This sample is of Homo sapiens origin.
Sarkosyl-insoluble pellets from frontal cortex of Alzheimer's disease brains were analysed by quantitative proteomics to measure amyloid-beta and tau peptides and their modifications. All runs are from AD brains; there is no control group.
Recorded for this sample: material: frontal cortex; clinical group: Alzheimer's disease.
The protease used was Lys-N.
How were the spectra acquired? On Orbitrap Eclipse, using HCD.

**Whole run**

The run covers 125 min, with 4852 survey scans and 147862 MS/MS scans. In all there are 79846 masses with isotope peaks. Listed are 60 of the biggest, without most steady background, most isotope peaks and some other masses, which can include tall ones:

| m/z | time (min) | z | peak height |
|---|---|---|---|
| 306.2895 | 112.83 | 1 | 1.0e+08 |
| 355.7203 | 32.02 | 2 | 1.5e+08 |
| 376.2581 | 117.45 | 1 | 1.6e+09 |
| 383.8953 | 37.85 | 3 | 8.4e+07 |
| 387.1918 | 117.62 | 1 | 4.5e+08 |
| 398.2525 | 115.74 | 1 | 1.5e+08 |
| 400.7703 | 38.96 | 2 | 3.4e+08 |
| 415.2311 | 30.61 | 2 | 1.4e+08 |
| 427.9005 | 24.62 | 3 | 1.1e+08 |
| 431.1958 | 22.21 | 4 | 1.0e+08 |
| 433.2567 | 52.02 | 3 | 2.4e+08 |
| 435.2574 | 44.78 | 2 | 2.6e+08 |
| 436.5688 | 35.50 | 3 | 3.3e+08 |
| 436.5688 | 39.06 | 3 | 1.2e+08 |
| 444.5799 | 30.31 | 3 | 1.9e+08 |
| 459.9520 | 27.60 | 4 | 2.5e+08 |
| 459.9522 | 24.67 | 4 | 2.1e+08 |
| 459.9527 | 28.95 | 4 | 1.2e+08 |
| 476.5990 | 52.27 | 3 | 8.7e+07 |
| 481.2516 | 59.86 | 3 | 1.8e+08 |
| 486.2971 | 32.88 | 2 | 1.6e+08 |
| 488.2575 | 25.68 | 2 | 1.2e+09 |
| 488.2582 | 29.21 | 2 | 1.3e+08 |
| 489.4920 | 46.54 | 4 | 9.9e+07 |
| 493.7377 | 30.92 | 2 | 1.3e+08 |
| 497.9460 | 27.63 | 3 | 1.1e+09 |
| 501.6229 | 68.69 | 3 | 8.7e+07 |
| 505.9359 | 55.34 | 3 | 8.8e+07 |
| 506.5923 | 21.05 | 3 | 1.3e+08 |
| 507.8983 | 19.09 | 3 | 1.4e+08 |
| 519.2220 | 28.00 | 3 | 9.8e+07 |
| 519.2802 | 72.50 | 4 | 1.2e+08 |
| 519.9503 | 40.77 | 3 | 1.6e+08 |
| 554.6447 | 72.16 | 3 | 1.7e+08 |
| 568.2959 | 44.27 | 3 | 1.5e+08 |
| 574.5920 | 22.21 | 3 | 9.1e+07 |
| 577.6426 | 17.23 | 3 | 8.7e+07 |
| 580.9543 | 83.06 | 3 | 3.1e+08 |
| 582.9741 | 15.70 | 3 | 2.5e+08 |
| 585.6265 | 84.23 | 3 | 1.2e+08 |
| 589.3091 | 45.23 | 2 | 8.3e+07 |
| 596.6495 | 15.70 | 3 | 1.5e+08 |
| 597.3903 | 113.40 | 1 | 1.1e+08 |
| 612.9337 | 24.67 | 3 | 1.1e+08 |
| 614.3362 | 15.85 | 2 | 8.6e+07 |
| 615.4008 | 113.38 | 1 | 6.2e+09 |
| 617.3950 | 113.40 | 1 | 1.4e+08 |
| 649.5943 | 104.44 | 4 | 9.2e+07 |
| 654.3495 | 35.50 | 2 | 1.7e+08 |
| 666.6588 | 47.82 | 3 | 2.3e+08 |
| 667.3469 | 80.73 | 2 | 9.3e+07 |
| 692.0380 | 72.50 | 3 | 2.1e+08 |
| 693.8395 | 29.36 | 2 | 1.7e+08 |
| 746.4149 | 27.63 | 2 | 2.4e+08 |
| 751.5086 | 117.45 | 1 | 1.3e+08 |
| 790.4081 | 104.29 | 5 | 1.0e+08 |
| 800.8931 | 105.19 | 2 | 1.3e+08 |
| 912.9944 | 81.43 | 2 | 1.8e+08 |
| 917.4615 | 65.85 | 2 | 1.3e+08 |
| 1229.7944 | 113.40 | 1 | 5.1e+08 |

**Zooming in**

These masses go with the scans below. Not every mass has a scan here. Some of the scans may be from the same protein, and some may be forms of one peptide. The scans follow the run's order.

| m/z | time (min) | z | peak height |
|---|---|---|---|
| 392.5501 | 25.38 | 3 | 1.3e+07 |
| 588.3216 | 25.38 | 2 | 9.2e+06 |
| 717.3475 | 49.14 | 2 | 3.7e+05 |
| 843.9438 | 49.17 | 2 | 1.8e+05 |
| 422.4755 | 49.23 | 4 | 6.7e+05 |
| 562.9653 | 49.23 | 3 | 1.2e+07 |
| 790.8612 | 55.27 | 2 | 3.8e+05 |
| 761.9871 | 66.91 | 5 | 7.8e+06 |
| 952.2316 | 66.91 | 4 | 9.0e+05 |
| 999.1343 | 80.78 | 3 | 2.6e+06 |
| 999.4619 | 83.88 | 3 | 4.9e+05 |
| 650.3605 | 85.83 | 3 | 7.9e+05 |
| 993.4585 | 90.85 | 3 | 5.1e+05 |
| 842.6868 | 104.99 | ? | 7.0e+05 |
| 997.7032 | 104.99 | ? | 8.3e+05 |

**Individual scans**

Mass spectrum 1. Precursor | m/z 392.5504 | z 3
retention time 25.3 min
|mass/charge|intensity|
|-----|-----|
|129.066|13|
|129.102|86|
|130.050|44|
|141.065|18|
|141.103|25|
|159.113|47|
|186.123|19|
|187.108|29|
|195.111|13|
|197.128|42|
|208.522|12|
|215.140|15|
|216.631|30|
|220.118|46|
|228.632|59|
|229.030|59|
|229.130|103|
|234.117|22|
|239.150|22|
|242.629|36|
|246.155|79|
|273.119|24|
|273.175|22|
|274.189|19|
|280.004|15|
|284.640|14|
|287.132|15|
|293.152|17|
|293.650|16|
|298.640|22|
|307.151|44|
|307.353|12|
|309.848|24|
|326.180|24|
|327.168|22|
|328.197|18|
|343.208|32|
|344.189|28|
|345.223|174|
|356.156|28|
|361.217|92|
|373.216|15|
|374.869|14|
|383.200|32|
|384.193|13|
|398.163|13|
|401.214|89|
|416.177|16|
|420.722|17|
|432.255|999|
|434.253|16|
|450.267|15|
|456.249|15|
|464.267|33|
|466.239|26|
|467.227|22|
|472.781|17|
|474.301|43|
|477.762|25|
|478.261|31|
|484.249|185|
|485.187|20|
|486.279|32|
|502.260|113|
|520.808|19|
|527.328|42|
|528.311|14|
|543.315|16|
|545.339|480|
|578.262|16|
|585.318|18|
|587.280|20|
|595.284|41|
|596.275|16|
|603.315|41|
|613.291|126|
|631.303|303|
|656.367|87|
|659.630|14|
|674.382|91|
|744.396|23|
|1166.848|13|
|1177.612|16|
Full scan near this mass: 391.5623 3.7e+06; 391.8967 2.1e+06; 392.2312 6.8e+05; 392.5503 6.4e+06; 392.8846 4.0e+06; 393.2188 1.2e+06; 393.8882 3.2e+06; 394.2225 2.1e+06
Matched peaks:
- internal-GA, 129.066
- internal-SV-CO, 159.113
- internal-SV, 187.108
- y4++, 216.631
- y2-NH3, 229.130
- b6-H2O++, 242.629
- y2, 246.155
- internal-SGAG, 273.119
- y5++, 273.175
- internal-GAGT, 287.132
- b7-H2O++, 307.151
- b4-H2O, 326.180
- b4-NH3, 327.168
- y3-NH3, 328.197
- internal-SVR, 343.208
- b4, 344.189
- y3, 345.223
- a5, 373.216
- b5-H2O, 383.200
- b5, 401.214
- y4, 432.255
- b6-H2O, 484.249
- b6, 502.260
- y5-H2O, 527.328
- y5-NH3, 528.311
- y5, 545.339
- b7-H2O, 613.291
- b7, 631.303
- y6-H2O, 656.367
- y6, 674.382
Candidate sequences:
1. KSGAGTELSVRA, very high, 99%

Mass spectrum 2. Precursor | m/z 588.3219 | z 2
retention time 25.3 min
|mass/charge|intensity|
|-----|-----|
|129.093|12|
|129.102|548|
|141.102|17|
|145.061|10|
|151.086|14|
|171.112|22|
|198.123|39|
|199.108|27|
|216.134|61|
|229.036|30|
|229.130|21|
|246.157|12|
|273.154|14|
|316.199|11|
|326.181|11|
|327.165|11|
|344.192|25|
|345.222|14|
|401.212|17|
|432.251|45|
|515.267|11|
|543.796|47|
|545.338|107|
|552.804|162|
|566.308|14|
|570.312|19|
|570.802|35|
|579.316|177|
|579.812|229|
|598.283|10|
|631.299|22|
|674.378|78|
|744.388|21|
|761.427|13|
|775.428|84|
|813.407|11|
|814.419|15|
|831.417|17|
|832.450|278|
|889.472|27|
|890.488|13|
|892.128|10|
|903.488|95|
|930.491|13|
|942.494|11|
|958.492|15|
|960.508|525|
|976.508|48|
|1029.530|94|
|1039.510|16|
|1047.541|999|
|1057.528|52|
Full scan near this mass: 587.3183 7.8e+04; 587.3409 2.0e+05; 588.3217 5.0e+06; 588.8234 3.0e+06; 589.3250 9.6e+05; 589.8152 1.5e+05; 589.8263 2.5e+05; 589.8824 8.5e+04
The same neutral mass as scan 1, at another charge and at about the same time. The peaks in common include that scan's b4, b5, b7, y2, y3, y4, y5 and y6.
Matched peaks:
- internal-SG, 145.061
- b2-H2O, 198.123
- b2-NH3, 199.108
- b2, 216.134
- y2-NH3, 229.130
- y2, 246.157
- b3, 273.154
- a4, 316.199
- b4-H2O, 326.181
- b4-NH3, 327.165
- b4, 344.192
- y3, 345.222
- b5, 401.212
- y4, 432.251
- y11-H2O++, 515.267
- b11++, 543.796
- y5, 545.338
- p-H2O++, 579.316
- p-NH3++, 579.812
- b7, 631.299
- y6, 674.378
- b8, 744.388
- y7, 775.428
- b9-H2O, 813.407
- b9, 831.417
- y8, 832.450
- y9, 903.488
- b10, 930.491
- y10-H2O, 942.494
- y10, 960.508
- y11-H2O, 1029.530
- y11, 1047.541
Candidate sequences:
1. KSGAGTELSVRA, very high, 99%

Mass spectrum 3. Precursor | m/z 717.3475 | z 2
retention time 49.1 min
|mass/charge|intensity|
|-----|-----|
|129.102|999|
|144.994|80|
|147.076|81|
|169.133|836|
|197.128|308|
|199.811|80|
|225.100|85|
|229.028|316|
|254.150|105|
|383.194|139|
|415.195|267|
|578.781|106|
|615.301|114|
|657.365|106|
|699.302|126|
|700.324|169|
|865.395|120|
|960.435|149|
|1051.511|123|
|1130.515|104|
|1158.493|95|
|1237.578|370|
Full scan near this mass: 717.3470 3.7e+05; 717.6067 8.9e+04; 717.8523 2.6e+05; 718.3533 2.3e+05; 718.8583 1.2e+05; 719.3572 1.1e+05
Matched peaks:
- a2, 169.133
- b2, 197.128
- internal-HS, 225.100
- b3, 254.150
- b4, 383.194
- y4, 415.195
- b11++, 578.781
- y6, 615.301
- y8, 865.395
- y10, 1051.511
- y12, 1237.578
Candidate sequences:
1. PVGESVSYSIHSTA, very high, 99%

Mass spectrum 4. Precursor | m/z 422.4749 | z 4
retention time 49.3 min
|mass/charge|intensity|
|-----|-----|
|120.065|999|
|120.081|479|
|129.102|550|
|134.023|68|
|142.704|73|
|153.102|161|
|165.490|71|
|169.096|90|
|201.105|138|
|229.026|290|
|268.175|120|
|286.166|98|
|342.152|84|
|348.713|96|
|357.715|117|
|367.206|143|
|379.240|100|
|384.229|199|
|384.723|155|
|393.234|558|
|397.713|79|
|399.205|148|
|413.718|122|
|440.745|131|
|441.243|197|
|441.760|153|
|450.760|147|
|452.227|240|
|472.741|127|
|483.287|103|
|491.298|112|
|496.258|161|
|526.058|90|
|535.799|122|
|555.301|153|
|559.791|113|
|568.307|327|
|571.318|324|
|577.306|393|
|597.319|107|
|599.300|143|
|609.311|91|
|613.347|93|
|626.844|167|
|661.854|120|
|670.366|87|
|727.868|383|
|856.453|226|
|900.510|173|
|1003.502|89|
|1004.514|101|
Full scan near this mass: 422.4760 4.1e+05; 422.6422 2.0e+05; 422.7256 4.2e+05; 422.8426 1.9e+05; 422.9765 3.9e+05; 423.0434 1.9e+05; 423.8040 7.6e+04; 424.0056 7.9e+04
Matched peaks:
- y1, 120.065
- immonium F, 120.081
- b4, 452.227
- y10-H2O++, 535.799
- b10-H2O++, 568.307
- b10++, 577.306
- b5, 599.300
- b11++, 626.844
- b12-NH3++, 661.854
- b12++, 670.366
- b13++, 727.868
Candidate sequences:
1. KEGHFPRVTTVSDLT, very high, 99%

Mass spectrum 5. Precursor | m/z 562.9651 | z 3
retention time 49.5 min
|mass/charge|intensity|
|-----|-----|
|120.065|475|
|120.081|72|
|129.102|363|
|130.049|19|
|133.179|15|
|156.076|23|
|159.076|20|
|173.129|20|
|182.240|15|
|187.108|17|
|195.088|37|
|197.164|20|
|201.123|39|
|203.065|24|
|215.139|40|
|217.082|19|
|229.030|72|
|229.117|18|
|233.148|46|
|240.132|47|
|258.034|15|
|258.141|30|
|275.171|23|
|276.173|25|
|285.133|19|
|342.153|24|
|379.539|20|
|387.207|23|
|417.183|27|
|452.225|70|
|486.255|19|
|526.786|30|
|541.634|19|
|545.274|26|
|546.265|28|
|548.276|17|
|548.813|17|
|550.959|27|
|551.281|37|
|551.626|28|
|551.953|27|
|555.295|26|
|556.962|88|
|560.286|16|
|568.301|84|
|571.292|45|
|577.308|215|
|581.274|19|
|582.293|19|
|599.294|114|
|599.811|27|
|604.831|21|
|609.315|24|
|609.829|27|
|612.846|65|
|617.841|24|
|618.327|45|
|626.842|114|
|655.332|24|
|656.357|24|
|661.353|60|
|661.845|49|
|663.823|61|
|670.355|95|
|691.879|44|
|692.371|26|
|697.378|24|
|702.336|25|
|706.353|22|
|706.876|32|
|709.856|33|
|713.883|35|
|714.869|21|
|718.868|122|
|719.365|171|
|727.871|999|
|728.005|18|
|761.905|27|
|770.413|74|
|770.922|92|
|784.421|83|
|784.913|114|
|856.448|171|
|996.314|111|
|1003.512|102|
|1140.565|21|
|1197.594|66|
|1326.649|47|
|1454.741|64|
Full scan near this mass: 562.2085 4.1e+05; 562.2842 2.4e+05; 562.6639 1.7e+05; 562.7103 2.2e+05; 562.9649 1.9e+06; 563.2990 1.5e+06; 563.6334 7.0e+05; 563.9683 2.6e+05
The same neutral mass as scan 4, at another charge and at about the same time. Shared peaks include scan 4's b4, b5, b10++, b11++, b12++, b13++ and y1.
Matched peaks:
- y1, 120.065
- immonium F, 120.081
- internal-VT-CO, 173.129
- internal-VS, 187.108
- internal-GH, 195.088
- internal-VT, 201.123
- internal-SD, 203.065
- y2-H2O, 215.139
- internal-DL, 229.117
- y2, 233.148
- b2-H2O, 240.132
- b2, 258.141
- internal-HF, 285.133
- internal-GHF, 342.153
- b4, 452.225
- b9++, 526.786
- p-H2O+++, 556.962
- b10-H2O++, 568.301
- b10++, 577.308
- b5-H2O, 581.274
- b5, 599.294
- y11-NH3++, 609.829
- b11-H2O++, 617.841
- y11++, 618.327
- b11++, 626.842
- b12-H2O++, 661.353
- b12-NH3++, 661.845
- b12++, 670.355
- y13-NH3++, 706.876
- b13-H2O++, 718.868
- b13-NH3++, 719.365
- b13++, 727.871
- b14++, 784.421
- b13, 1454.741
Candidate sequences:
1. KEGHFPRVTTVSDLT, very high, 99%

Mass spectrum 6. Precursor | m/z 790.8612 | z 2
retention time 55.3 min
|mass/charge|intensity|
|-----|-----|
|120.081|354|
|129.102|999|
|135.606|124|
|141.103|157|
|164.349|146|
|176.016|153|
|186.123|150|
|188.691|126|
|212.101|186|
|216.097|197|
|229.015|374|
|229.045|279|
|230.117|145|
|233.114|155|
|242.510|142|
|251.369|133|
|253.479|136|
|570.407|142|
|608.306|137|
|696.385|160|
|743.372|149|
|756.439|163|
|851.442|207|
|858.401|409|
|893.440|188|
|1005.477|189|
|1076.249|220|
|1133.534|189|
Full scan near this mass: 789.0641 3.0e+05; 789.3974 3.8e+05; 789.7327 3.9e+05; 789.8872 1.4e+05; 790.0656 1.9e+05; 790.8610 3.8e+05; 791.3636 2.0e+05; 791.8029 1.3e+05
Matched peaks:
- immonium F, 120.081
- y2, 233.114
- b7, 743.372
- b8, 858.401
- b9, 1005.477
- b10, 1133.534
Candidate sequences:
1. KNGNELSDFQTNVD, high, 90%

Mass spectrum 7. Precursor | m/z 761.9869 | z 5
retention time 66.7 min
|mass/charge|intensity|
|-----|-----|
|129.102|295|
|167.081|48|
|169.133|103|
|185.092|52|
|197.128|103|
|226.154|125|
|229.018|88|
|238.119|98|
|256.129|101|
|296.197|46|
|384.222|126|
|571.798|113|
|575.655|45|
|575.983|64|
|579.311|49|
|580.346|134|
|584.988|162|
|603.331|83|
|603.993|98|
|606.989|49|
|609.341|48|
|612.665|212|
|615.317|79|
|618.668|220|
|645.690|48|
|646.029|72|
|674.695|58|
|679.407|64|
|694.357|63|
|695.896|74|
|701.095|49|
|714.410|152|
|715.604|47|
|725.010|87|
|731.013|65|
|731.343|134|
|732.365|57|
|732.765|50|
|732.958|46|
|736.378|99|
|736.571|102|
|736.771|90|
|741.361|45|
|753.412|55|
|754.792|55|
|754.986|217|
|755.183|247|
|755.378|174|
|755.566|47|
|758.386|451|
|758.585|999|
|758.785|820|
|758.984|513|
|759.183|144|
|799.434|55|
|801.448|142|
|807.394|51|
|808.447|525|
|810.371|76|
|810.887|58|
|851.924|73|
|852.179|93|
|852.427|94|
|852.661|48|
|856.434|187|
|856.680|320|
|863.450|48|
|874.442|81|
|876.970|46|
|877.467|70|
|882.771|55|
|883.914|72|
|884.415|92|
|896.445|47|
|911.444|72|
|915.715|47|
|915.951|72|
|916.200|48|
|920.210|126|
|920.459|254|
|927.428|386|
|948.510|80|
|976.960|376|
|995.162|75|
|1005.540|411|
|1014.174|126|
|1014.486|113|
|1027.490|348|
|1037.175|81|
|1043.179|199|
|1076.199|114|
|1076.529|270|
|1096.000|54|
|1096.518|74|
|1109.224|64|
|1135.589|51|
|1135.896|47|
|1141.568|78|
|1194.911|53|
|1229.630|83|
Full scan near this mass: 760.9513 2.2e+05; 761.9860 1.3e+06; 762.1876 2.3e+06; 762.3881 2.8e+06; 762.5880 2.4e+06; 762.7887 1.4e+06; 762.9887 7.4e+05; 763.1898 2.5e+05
Matched peaks:
- internal-PS-H2O, 167.081
- internal-PV-CO, 169.133
- internal-PS, 185.092
- internal-PV, 197.128
- b2, 226.154
- internal-PSA-H2O, 238.119
- internal-PSA, 256.129
- internal-PVV, 296.197
- b4, 384.222
- y10++, 571.798
- b6, 580.346
- b18+++, 584.988
- y11++, 615.317
- b19+++, 618.668
- b7, 679.407
- b15++, 695.896
- y6, 714.410
- y19+++, 731.013
- y19+++ M+1, 731.343
- p-H2O^5, 758.386
- p-NH3^5, 758.585
- p-NH3^5 M+1, 758.785
- p-NH3^5 M+2, 758.984
- p-NH3^5 M+3, 759.183
- b17-H2O++, 799.434
- y7, 801.448
- b17++, 808.447
- y14++, 810.371
- b18++, 876.970
- b18++ M+1, 877.467
- y15++, 883.914
- y15++ M+1, 884.415
- y16++, 927.428
- y8, 948.510
- y17++, 976.960
- y27+++, 995.162
- y9, 1005.540
- y28+++, 1014.174
- y18++, 1027.490
- y29+++, 1043.179
- y30+++, 1076.199
- y30+++ M+1, 1076.529
- y19++, 1096.000
- y31+++, 1109.224
- b23-H2O++, 1135.589
- y32+++, 1141.568
- y11, 1229.630
Candidate sequences:
1. KPSAPVVSGPAARATPQHTVSFTC[Carbamidomethyl]ESHGFSPRDITL, very high, 99%

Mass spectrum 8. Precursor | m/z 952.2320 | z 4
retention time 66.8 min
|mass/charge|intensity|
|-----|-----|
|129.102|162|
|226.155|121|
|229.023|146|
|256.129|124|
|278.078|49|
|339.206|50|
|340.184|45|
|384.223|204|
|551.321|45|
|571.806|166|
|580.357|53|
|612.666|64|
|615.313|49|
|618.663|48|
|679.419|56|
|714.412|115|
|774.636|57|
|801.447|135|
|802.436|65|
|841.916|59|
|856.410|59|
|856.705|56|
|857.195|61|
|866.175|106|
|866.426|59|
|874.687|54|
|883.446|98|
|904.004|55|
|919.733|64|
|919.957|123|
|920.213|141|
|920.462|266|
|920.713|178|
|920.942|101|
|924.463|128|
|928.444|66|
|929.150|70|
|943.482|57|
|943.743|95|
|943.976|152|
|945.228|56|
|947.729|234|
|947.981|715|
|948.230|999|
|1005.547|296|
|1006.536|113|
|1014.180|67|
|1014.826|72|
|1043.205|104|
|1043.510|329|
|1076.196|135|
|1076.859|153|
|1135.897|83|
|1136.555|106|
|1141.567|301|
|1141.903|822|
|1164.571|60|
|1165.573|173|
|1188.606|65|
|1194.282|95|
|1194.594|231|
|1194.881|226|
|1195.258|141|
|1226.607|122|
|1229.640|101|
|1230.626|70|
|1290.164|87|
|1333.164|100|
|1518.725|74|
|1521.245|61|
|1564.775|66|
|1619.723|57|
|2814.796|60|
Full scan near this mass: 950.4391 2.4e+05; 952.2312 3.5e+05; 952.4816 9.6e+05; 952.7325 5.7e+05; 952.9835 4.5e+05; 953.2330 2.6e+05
Same neutral mass as scan 7, in a different charge state and at about the same time. Recurring here: scan 7's y7, y9, y10++, y11, y11++, y28+++, y30+++ and y32+++.
Matched peaks:
- b2, 226.155
- internal-PSA, 256.129
- b4, 384.223
- internal-PSAPVV, 551.321
- y10++, 571.806
- b6, 580.357
- y11++, 615.313
- b19+++, 618.663
- b7, 679.419
- y6, 714.412
- y7, 801.447
- y35++++, 920.213
- y35++++ M+1, 920.462
- y35++++ M+2, 920.713
- p-H2O++++, 947.729
- p-NH3++++, 947.981
- p-NH3++++ M+1, 948.230
- y9, 1005.547
- y28+++, 1014.180
- y30+++, 1076.196
- y32+++, 1141.567
- y32+++ M+1, 1141.903
- y34+++, 1194.282
- y35+++, 1226.607
- y11, 1229.640
- y13, 1518.725
- y14, 1619.723
Candidate sequences:
1. KPSAPVVSGPAARATPQHTVSFTC[Carbamidomethyl]ESHGFSPRDITL, high, 90%

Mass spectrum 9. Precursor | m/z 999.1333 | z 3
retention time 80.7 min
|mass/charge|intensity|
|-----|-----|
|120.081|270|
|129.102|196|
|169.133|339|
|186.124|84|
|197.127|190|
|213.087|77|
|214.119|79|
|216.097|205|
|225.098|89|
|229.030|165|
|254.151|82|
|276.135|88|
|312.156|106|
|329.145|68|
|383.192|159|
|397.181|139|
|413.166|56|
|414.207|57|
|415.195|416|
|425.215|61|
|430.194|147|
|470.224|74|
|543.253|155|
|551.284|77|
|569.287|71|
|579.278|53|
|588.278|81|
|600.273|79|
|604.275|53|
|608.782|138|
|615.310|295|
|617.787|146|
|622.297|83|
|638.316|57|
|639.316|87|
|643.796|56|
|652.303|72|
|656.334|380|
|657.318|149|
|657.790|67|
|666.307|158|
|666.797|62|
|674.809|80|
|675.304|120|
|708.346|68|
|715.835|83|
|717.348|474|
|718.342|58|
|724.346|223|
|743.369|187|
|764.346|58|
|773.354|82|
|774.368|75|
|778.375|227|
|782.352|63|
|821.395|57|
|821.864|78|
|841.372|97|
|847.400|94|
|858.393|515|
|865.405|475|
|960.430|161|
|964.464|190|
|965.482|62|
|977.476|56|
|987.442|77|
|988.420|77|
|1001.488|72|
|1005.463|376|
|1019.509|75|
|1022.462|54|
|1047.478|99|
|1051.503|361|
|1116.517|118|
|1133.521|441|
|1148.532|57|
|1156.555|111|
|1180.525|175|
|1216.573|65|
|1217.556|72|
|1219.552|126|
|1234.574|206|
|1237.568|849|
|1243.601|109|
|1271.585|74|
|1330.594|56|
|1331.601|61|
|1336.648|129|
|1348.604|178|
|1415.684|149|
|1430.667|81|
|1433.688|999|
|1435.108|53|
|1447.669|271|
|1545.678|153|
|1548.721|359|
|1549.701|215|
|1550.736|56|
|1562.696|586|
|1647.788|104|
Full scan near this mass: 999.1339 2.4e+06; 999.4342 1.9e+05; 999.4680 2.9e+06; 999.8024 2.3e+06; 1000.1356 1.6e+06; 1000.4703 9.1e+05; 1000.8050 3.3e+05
Compared with scan 6, the neutral mass is about 1414.67 Da heavier. Recurring here: that scan's b7, b8, b9 and b10. Shifted by that mass: scan 6's y2 to 1647.788 (y16 here).
Matched peaks:
- immonium F, 120.081
- internal-PV-CO, 169.133
- internal-NV-CO, 186.124
- internal-PV, 197.127
- internal-DP, 213.087
- internal-NV, 214.119
- internal-TN, 216.097
- internal-HS, 225.098
- internal-PVG, 254.151
- internal-FQ, 276.135
- internal-VDP, 312.156
- internal-NVD, 329.145
- internal-PVGE, 383.192
- b4-NH3, 397.181
- b4, 414.207
- y4, 415.195
- internal-SIHS, 425.215
- internal-TNVD, 430.194
- internal-PVGES, 470.224
- b5, 543.253
- b11-H2O++, 608.782
- y6, 615.310
- b11++, 617.787
- b6-H2O, 638.316
- b6-NH3, 639.316
- b6, 656.334
- b12-NH3++, 666.307
- b12++, 674.809
- y14-H2O++, 708.346
- b13-NH3++, 715.835
- y14++, 717.348
- b13++, 724.346
- b7, 743.369
- b14-NH3++, 773.354
- y7, 778.375
- b15-NH3++, 821.864
- b8-NH3, 841.372
- y8-H2O, 847.400
- b8, 858.393
- y8, 865.405
- y9, 964.464
- b9-H2O, 987.442
- b9-NH3, 988.420
- b9, 1005.463
- y10, 1051.503
- b10, 1133.521
- b11-H2O, 1216.573
- b11-NH3, 1217.556
- y12-H2O, 1219.552
- b11, 1234.574
- y12, 1237.568
- b12-H2O, 1330.594
- b12-NH3, 1331.601
- y13, 1336.648
- b12, 1348.604
- y14-H2O, 1415.684
- b13-NH3, 1430.667
- y14, 1433.688
- b13, 1447.669
- b14-NH3, 1545.678
- y15, 1548.721
- b14, 1562.696
- y16, 1647.788
Candidate sequences:
1. KNGNELSDFQTNVDPVGESVSYSIHSTA, very high, 99%

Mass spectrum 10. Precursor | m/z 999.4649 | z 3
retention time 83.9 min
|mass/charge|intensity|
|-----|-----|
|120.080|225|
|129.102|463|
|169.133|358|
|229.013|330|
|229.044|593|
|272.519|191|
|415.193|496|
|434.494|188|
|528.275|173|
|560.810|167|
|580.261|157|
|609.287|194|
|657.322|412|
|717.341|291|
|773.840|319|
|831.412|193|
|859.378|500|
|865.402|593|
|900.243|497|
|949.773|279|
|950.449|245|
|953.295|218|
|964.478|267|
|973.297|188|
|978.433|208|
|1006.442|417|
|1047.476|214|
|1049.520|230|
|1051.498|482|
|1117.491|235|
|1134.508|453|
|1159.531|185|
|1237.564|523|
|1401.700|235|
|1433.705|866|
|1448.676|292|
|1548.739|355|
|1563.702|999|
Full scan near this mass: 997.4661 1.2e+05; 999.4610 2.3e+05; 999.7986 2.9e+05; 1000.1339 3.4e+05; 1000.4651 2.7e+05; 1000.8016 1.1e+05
Compared with scan 9, this peptide measures about 0.99 Da heavier. Recurring here: that scan's y8, y9, y10, y12, y14, y14++ and y15. Moved by the same mass: that scan's b4 to 415.193, b6 to 657.322, b8 to 859.378, b9 to 1006.442, b10 to 1134.508.
Matched peaks:
- immonium F, 120.080
- b4, 415.193
- y5, 528.275
- b11-H2O++, 609.287
- b6, 657.322
- y14++, 717.341
- b14-NH3++, 773.840
- b8, 859.378
- y8, 865.402
- y9, 964.478
- b9, 1006.442
- y10, 1051.498
- b10-NH3, 1117.491
- b10, 1134.508
- y12, 1237.564
- y14, 1433.705
- b13, 1448.676
- y15, 1548.739
- b14, 1563.702
Candidate sequences:
1. KN[Deamidated]GNELSDFQTNVDPVGESVSYSIHSTA, moderate, 65%
2. KNGN[Deamidated]ELSDFQTNVDPVGESVSYSIHSTA, very low, 15%
3. something unlisted, very low, 20%
Positional isomers that this scan does not fully resolve.

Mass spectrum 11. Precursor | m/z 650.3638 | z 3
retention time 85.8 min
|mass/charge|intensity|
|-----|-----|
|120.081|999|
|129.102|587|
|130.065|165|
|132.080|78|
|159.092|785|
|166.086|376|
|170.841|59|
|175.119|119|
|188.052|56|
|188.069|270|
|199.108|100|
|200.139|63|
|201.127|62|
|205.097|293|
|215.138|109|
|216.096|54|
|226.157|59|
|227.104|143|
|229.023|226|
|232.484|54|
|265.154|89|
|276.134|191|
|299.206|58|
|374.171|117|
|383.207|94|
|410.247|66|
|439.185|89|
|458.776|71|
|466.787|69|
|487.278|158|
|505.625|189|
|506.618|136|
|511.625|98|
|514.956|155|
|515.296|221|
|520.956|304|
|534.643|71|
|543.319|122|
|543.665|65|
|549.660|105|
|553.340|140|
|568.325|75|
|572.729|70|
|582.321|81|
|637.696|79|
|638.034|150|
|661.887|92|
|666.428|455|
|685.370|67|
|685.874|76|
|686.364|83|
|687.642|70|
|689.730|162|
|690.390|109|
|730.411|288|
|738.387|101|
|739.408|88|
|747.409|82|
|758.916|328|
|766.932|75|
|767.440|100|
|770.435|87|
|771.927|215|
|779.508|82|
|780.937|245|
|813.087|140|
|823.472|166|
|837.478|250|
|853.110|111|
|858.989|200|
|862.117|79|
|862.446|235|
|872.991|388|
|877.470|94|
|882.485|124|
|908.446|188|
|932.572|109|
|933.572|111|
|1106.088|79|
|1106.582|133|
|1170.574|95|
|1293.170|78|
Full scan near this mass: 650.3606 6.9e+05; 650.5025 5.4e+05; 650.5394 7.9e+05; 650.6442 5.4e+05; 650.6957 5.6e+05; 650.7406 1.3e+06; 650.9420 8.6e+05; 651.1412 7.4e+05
Matched peaks:
- immonium W, 159.092
- y1, 205.097
- y2, 276.134
- b5, 553.340
- b13++, 661.887
- b6, 666.428
- b14++, 730.411
- b15-H2O++, 771.927
- b7, 779.508
- b15++, 780.937
- b16++, 837.478
- b17++, 872.991
- y11, 1170.574
Candidate sequences:
1. [Acetyl]-AARVLIIGSGGREHTLAW, high, 90%

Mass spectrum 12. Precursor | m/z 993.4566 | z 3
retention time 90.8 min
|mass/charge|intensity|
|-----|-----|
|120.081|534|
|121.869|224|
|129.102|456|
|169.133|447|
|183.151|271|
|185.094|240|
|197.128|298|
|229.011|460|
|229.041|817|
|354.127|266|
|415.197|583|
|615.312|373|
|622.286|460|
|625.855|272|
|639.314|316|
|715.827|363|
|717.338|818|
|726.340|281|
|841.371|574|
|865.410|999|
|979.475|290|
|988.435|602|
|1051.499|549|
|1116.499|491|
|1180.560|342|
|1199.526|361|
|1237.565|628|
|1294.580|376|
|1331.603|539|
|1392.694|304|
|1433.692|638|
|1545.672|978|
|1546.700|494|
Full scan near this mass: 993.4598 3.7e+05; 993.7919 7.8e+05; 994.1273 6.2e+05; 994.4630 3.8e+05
Matched peaks:
- immonium F, 120.081
- internal-PV-CO, 169.133
- internal-PV, 197.128
- y4, 415.197
- y6, 615.312
- b6-NH3, 622.286
- b6, 639.314
- b13++, 715.827
- y14++, 717.338
- b7, 726.340
- b8, 841.371
- y8, 865.410
- b9, 988.435
- y10, 1051.499
- b10, 1116.499
- y11, 1180.560
- b11-H2O, 1199.526
- y12, 1237.565
- b12, 1331.603
- y14, 1433.692
- b14, 1545.672
Candidate sequences:
1. KN[Ammonia-loss]GNELSDFQTNVDPVGESVSYSIHSTA, very low, 35%
2. KNGN[Ammonia-loss]ELSDFQTNVDPVGESVSYSIHSTA, very low, 35%
3. something unlisted, very low, 30%
Positional isomers that this scan does not fully resolve.

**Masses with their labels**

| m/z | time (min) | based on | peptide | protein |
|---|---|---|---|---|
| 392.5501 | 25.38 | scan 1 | KSGAGTELSVRA | SIRPA (or a close relative) |
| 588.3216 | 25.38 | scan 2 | KSGAGTELSVRA | SIRPA (or a close relative) |
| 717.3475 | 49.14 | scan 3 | PVGESVSYSIHSTA | SIRPA |
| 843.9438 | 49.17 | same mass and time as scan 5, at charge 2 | KEGHFPRVTTVSDLT | SIRPA (or a close relative) |
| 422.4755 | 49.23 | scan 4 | KEGHFPRVTTVSDLT | SIRPA (or a close relative) |
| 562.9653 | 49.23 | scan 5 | KEGHFPRVTTVSDLT | SIRPA (or a close relative) |
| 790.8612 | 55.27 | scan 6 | KNGNELSDFQTNVD | SIRPA (or a close relative) |
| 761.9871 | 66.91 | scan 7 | KPSAPVVSGPAARATPQHTVSFTC[Carbamidomethyl]ESHGFSPRDITL | SIRPA (or a close relative) |
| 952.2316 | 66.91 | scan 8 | KPSAPVVSGPAARATPQHTVSFTC[Carbamidomethyl]ESHGFSPRDITL | SIRPA (or a close relative) |
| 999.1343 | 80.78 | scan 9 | KNGNELSDFQTNVDPVGESVSYSIHSTA | SIRPA |
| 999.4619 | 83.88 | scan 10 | KN[Deamidated]GNELSDFQTNVDPVGESVSYSIHSTA (site uncertain) | SIRPA |
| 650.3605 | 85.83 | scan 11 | [Acetyl]-AARVLIIGSGGREHTLAW | GART |
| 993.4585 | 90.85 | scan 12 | KN[Ammonia-loss]GNELSDFQTNVDPVGESVSYSIHSTA (only a guess) | SIRPA, if the peptide is right |
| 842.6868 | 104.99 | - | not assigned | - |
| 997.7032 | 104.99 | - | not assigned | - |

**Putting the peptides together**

- Scans 1, 2, 3, 4, 5, 6, 7, 8, 9 and 10: 6 peptides of Tyrosine-protein phosphatase non-receptor type substrate 1 (SIRPA, P78324). These scans cover residues 83-97, 135-182 and 186-213 of its 504 residues. 4 of the peptides could also come from a close relative. Scan 12 may belong here too.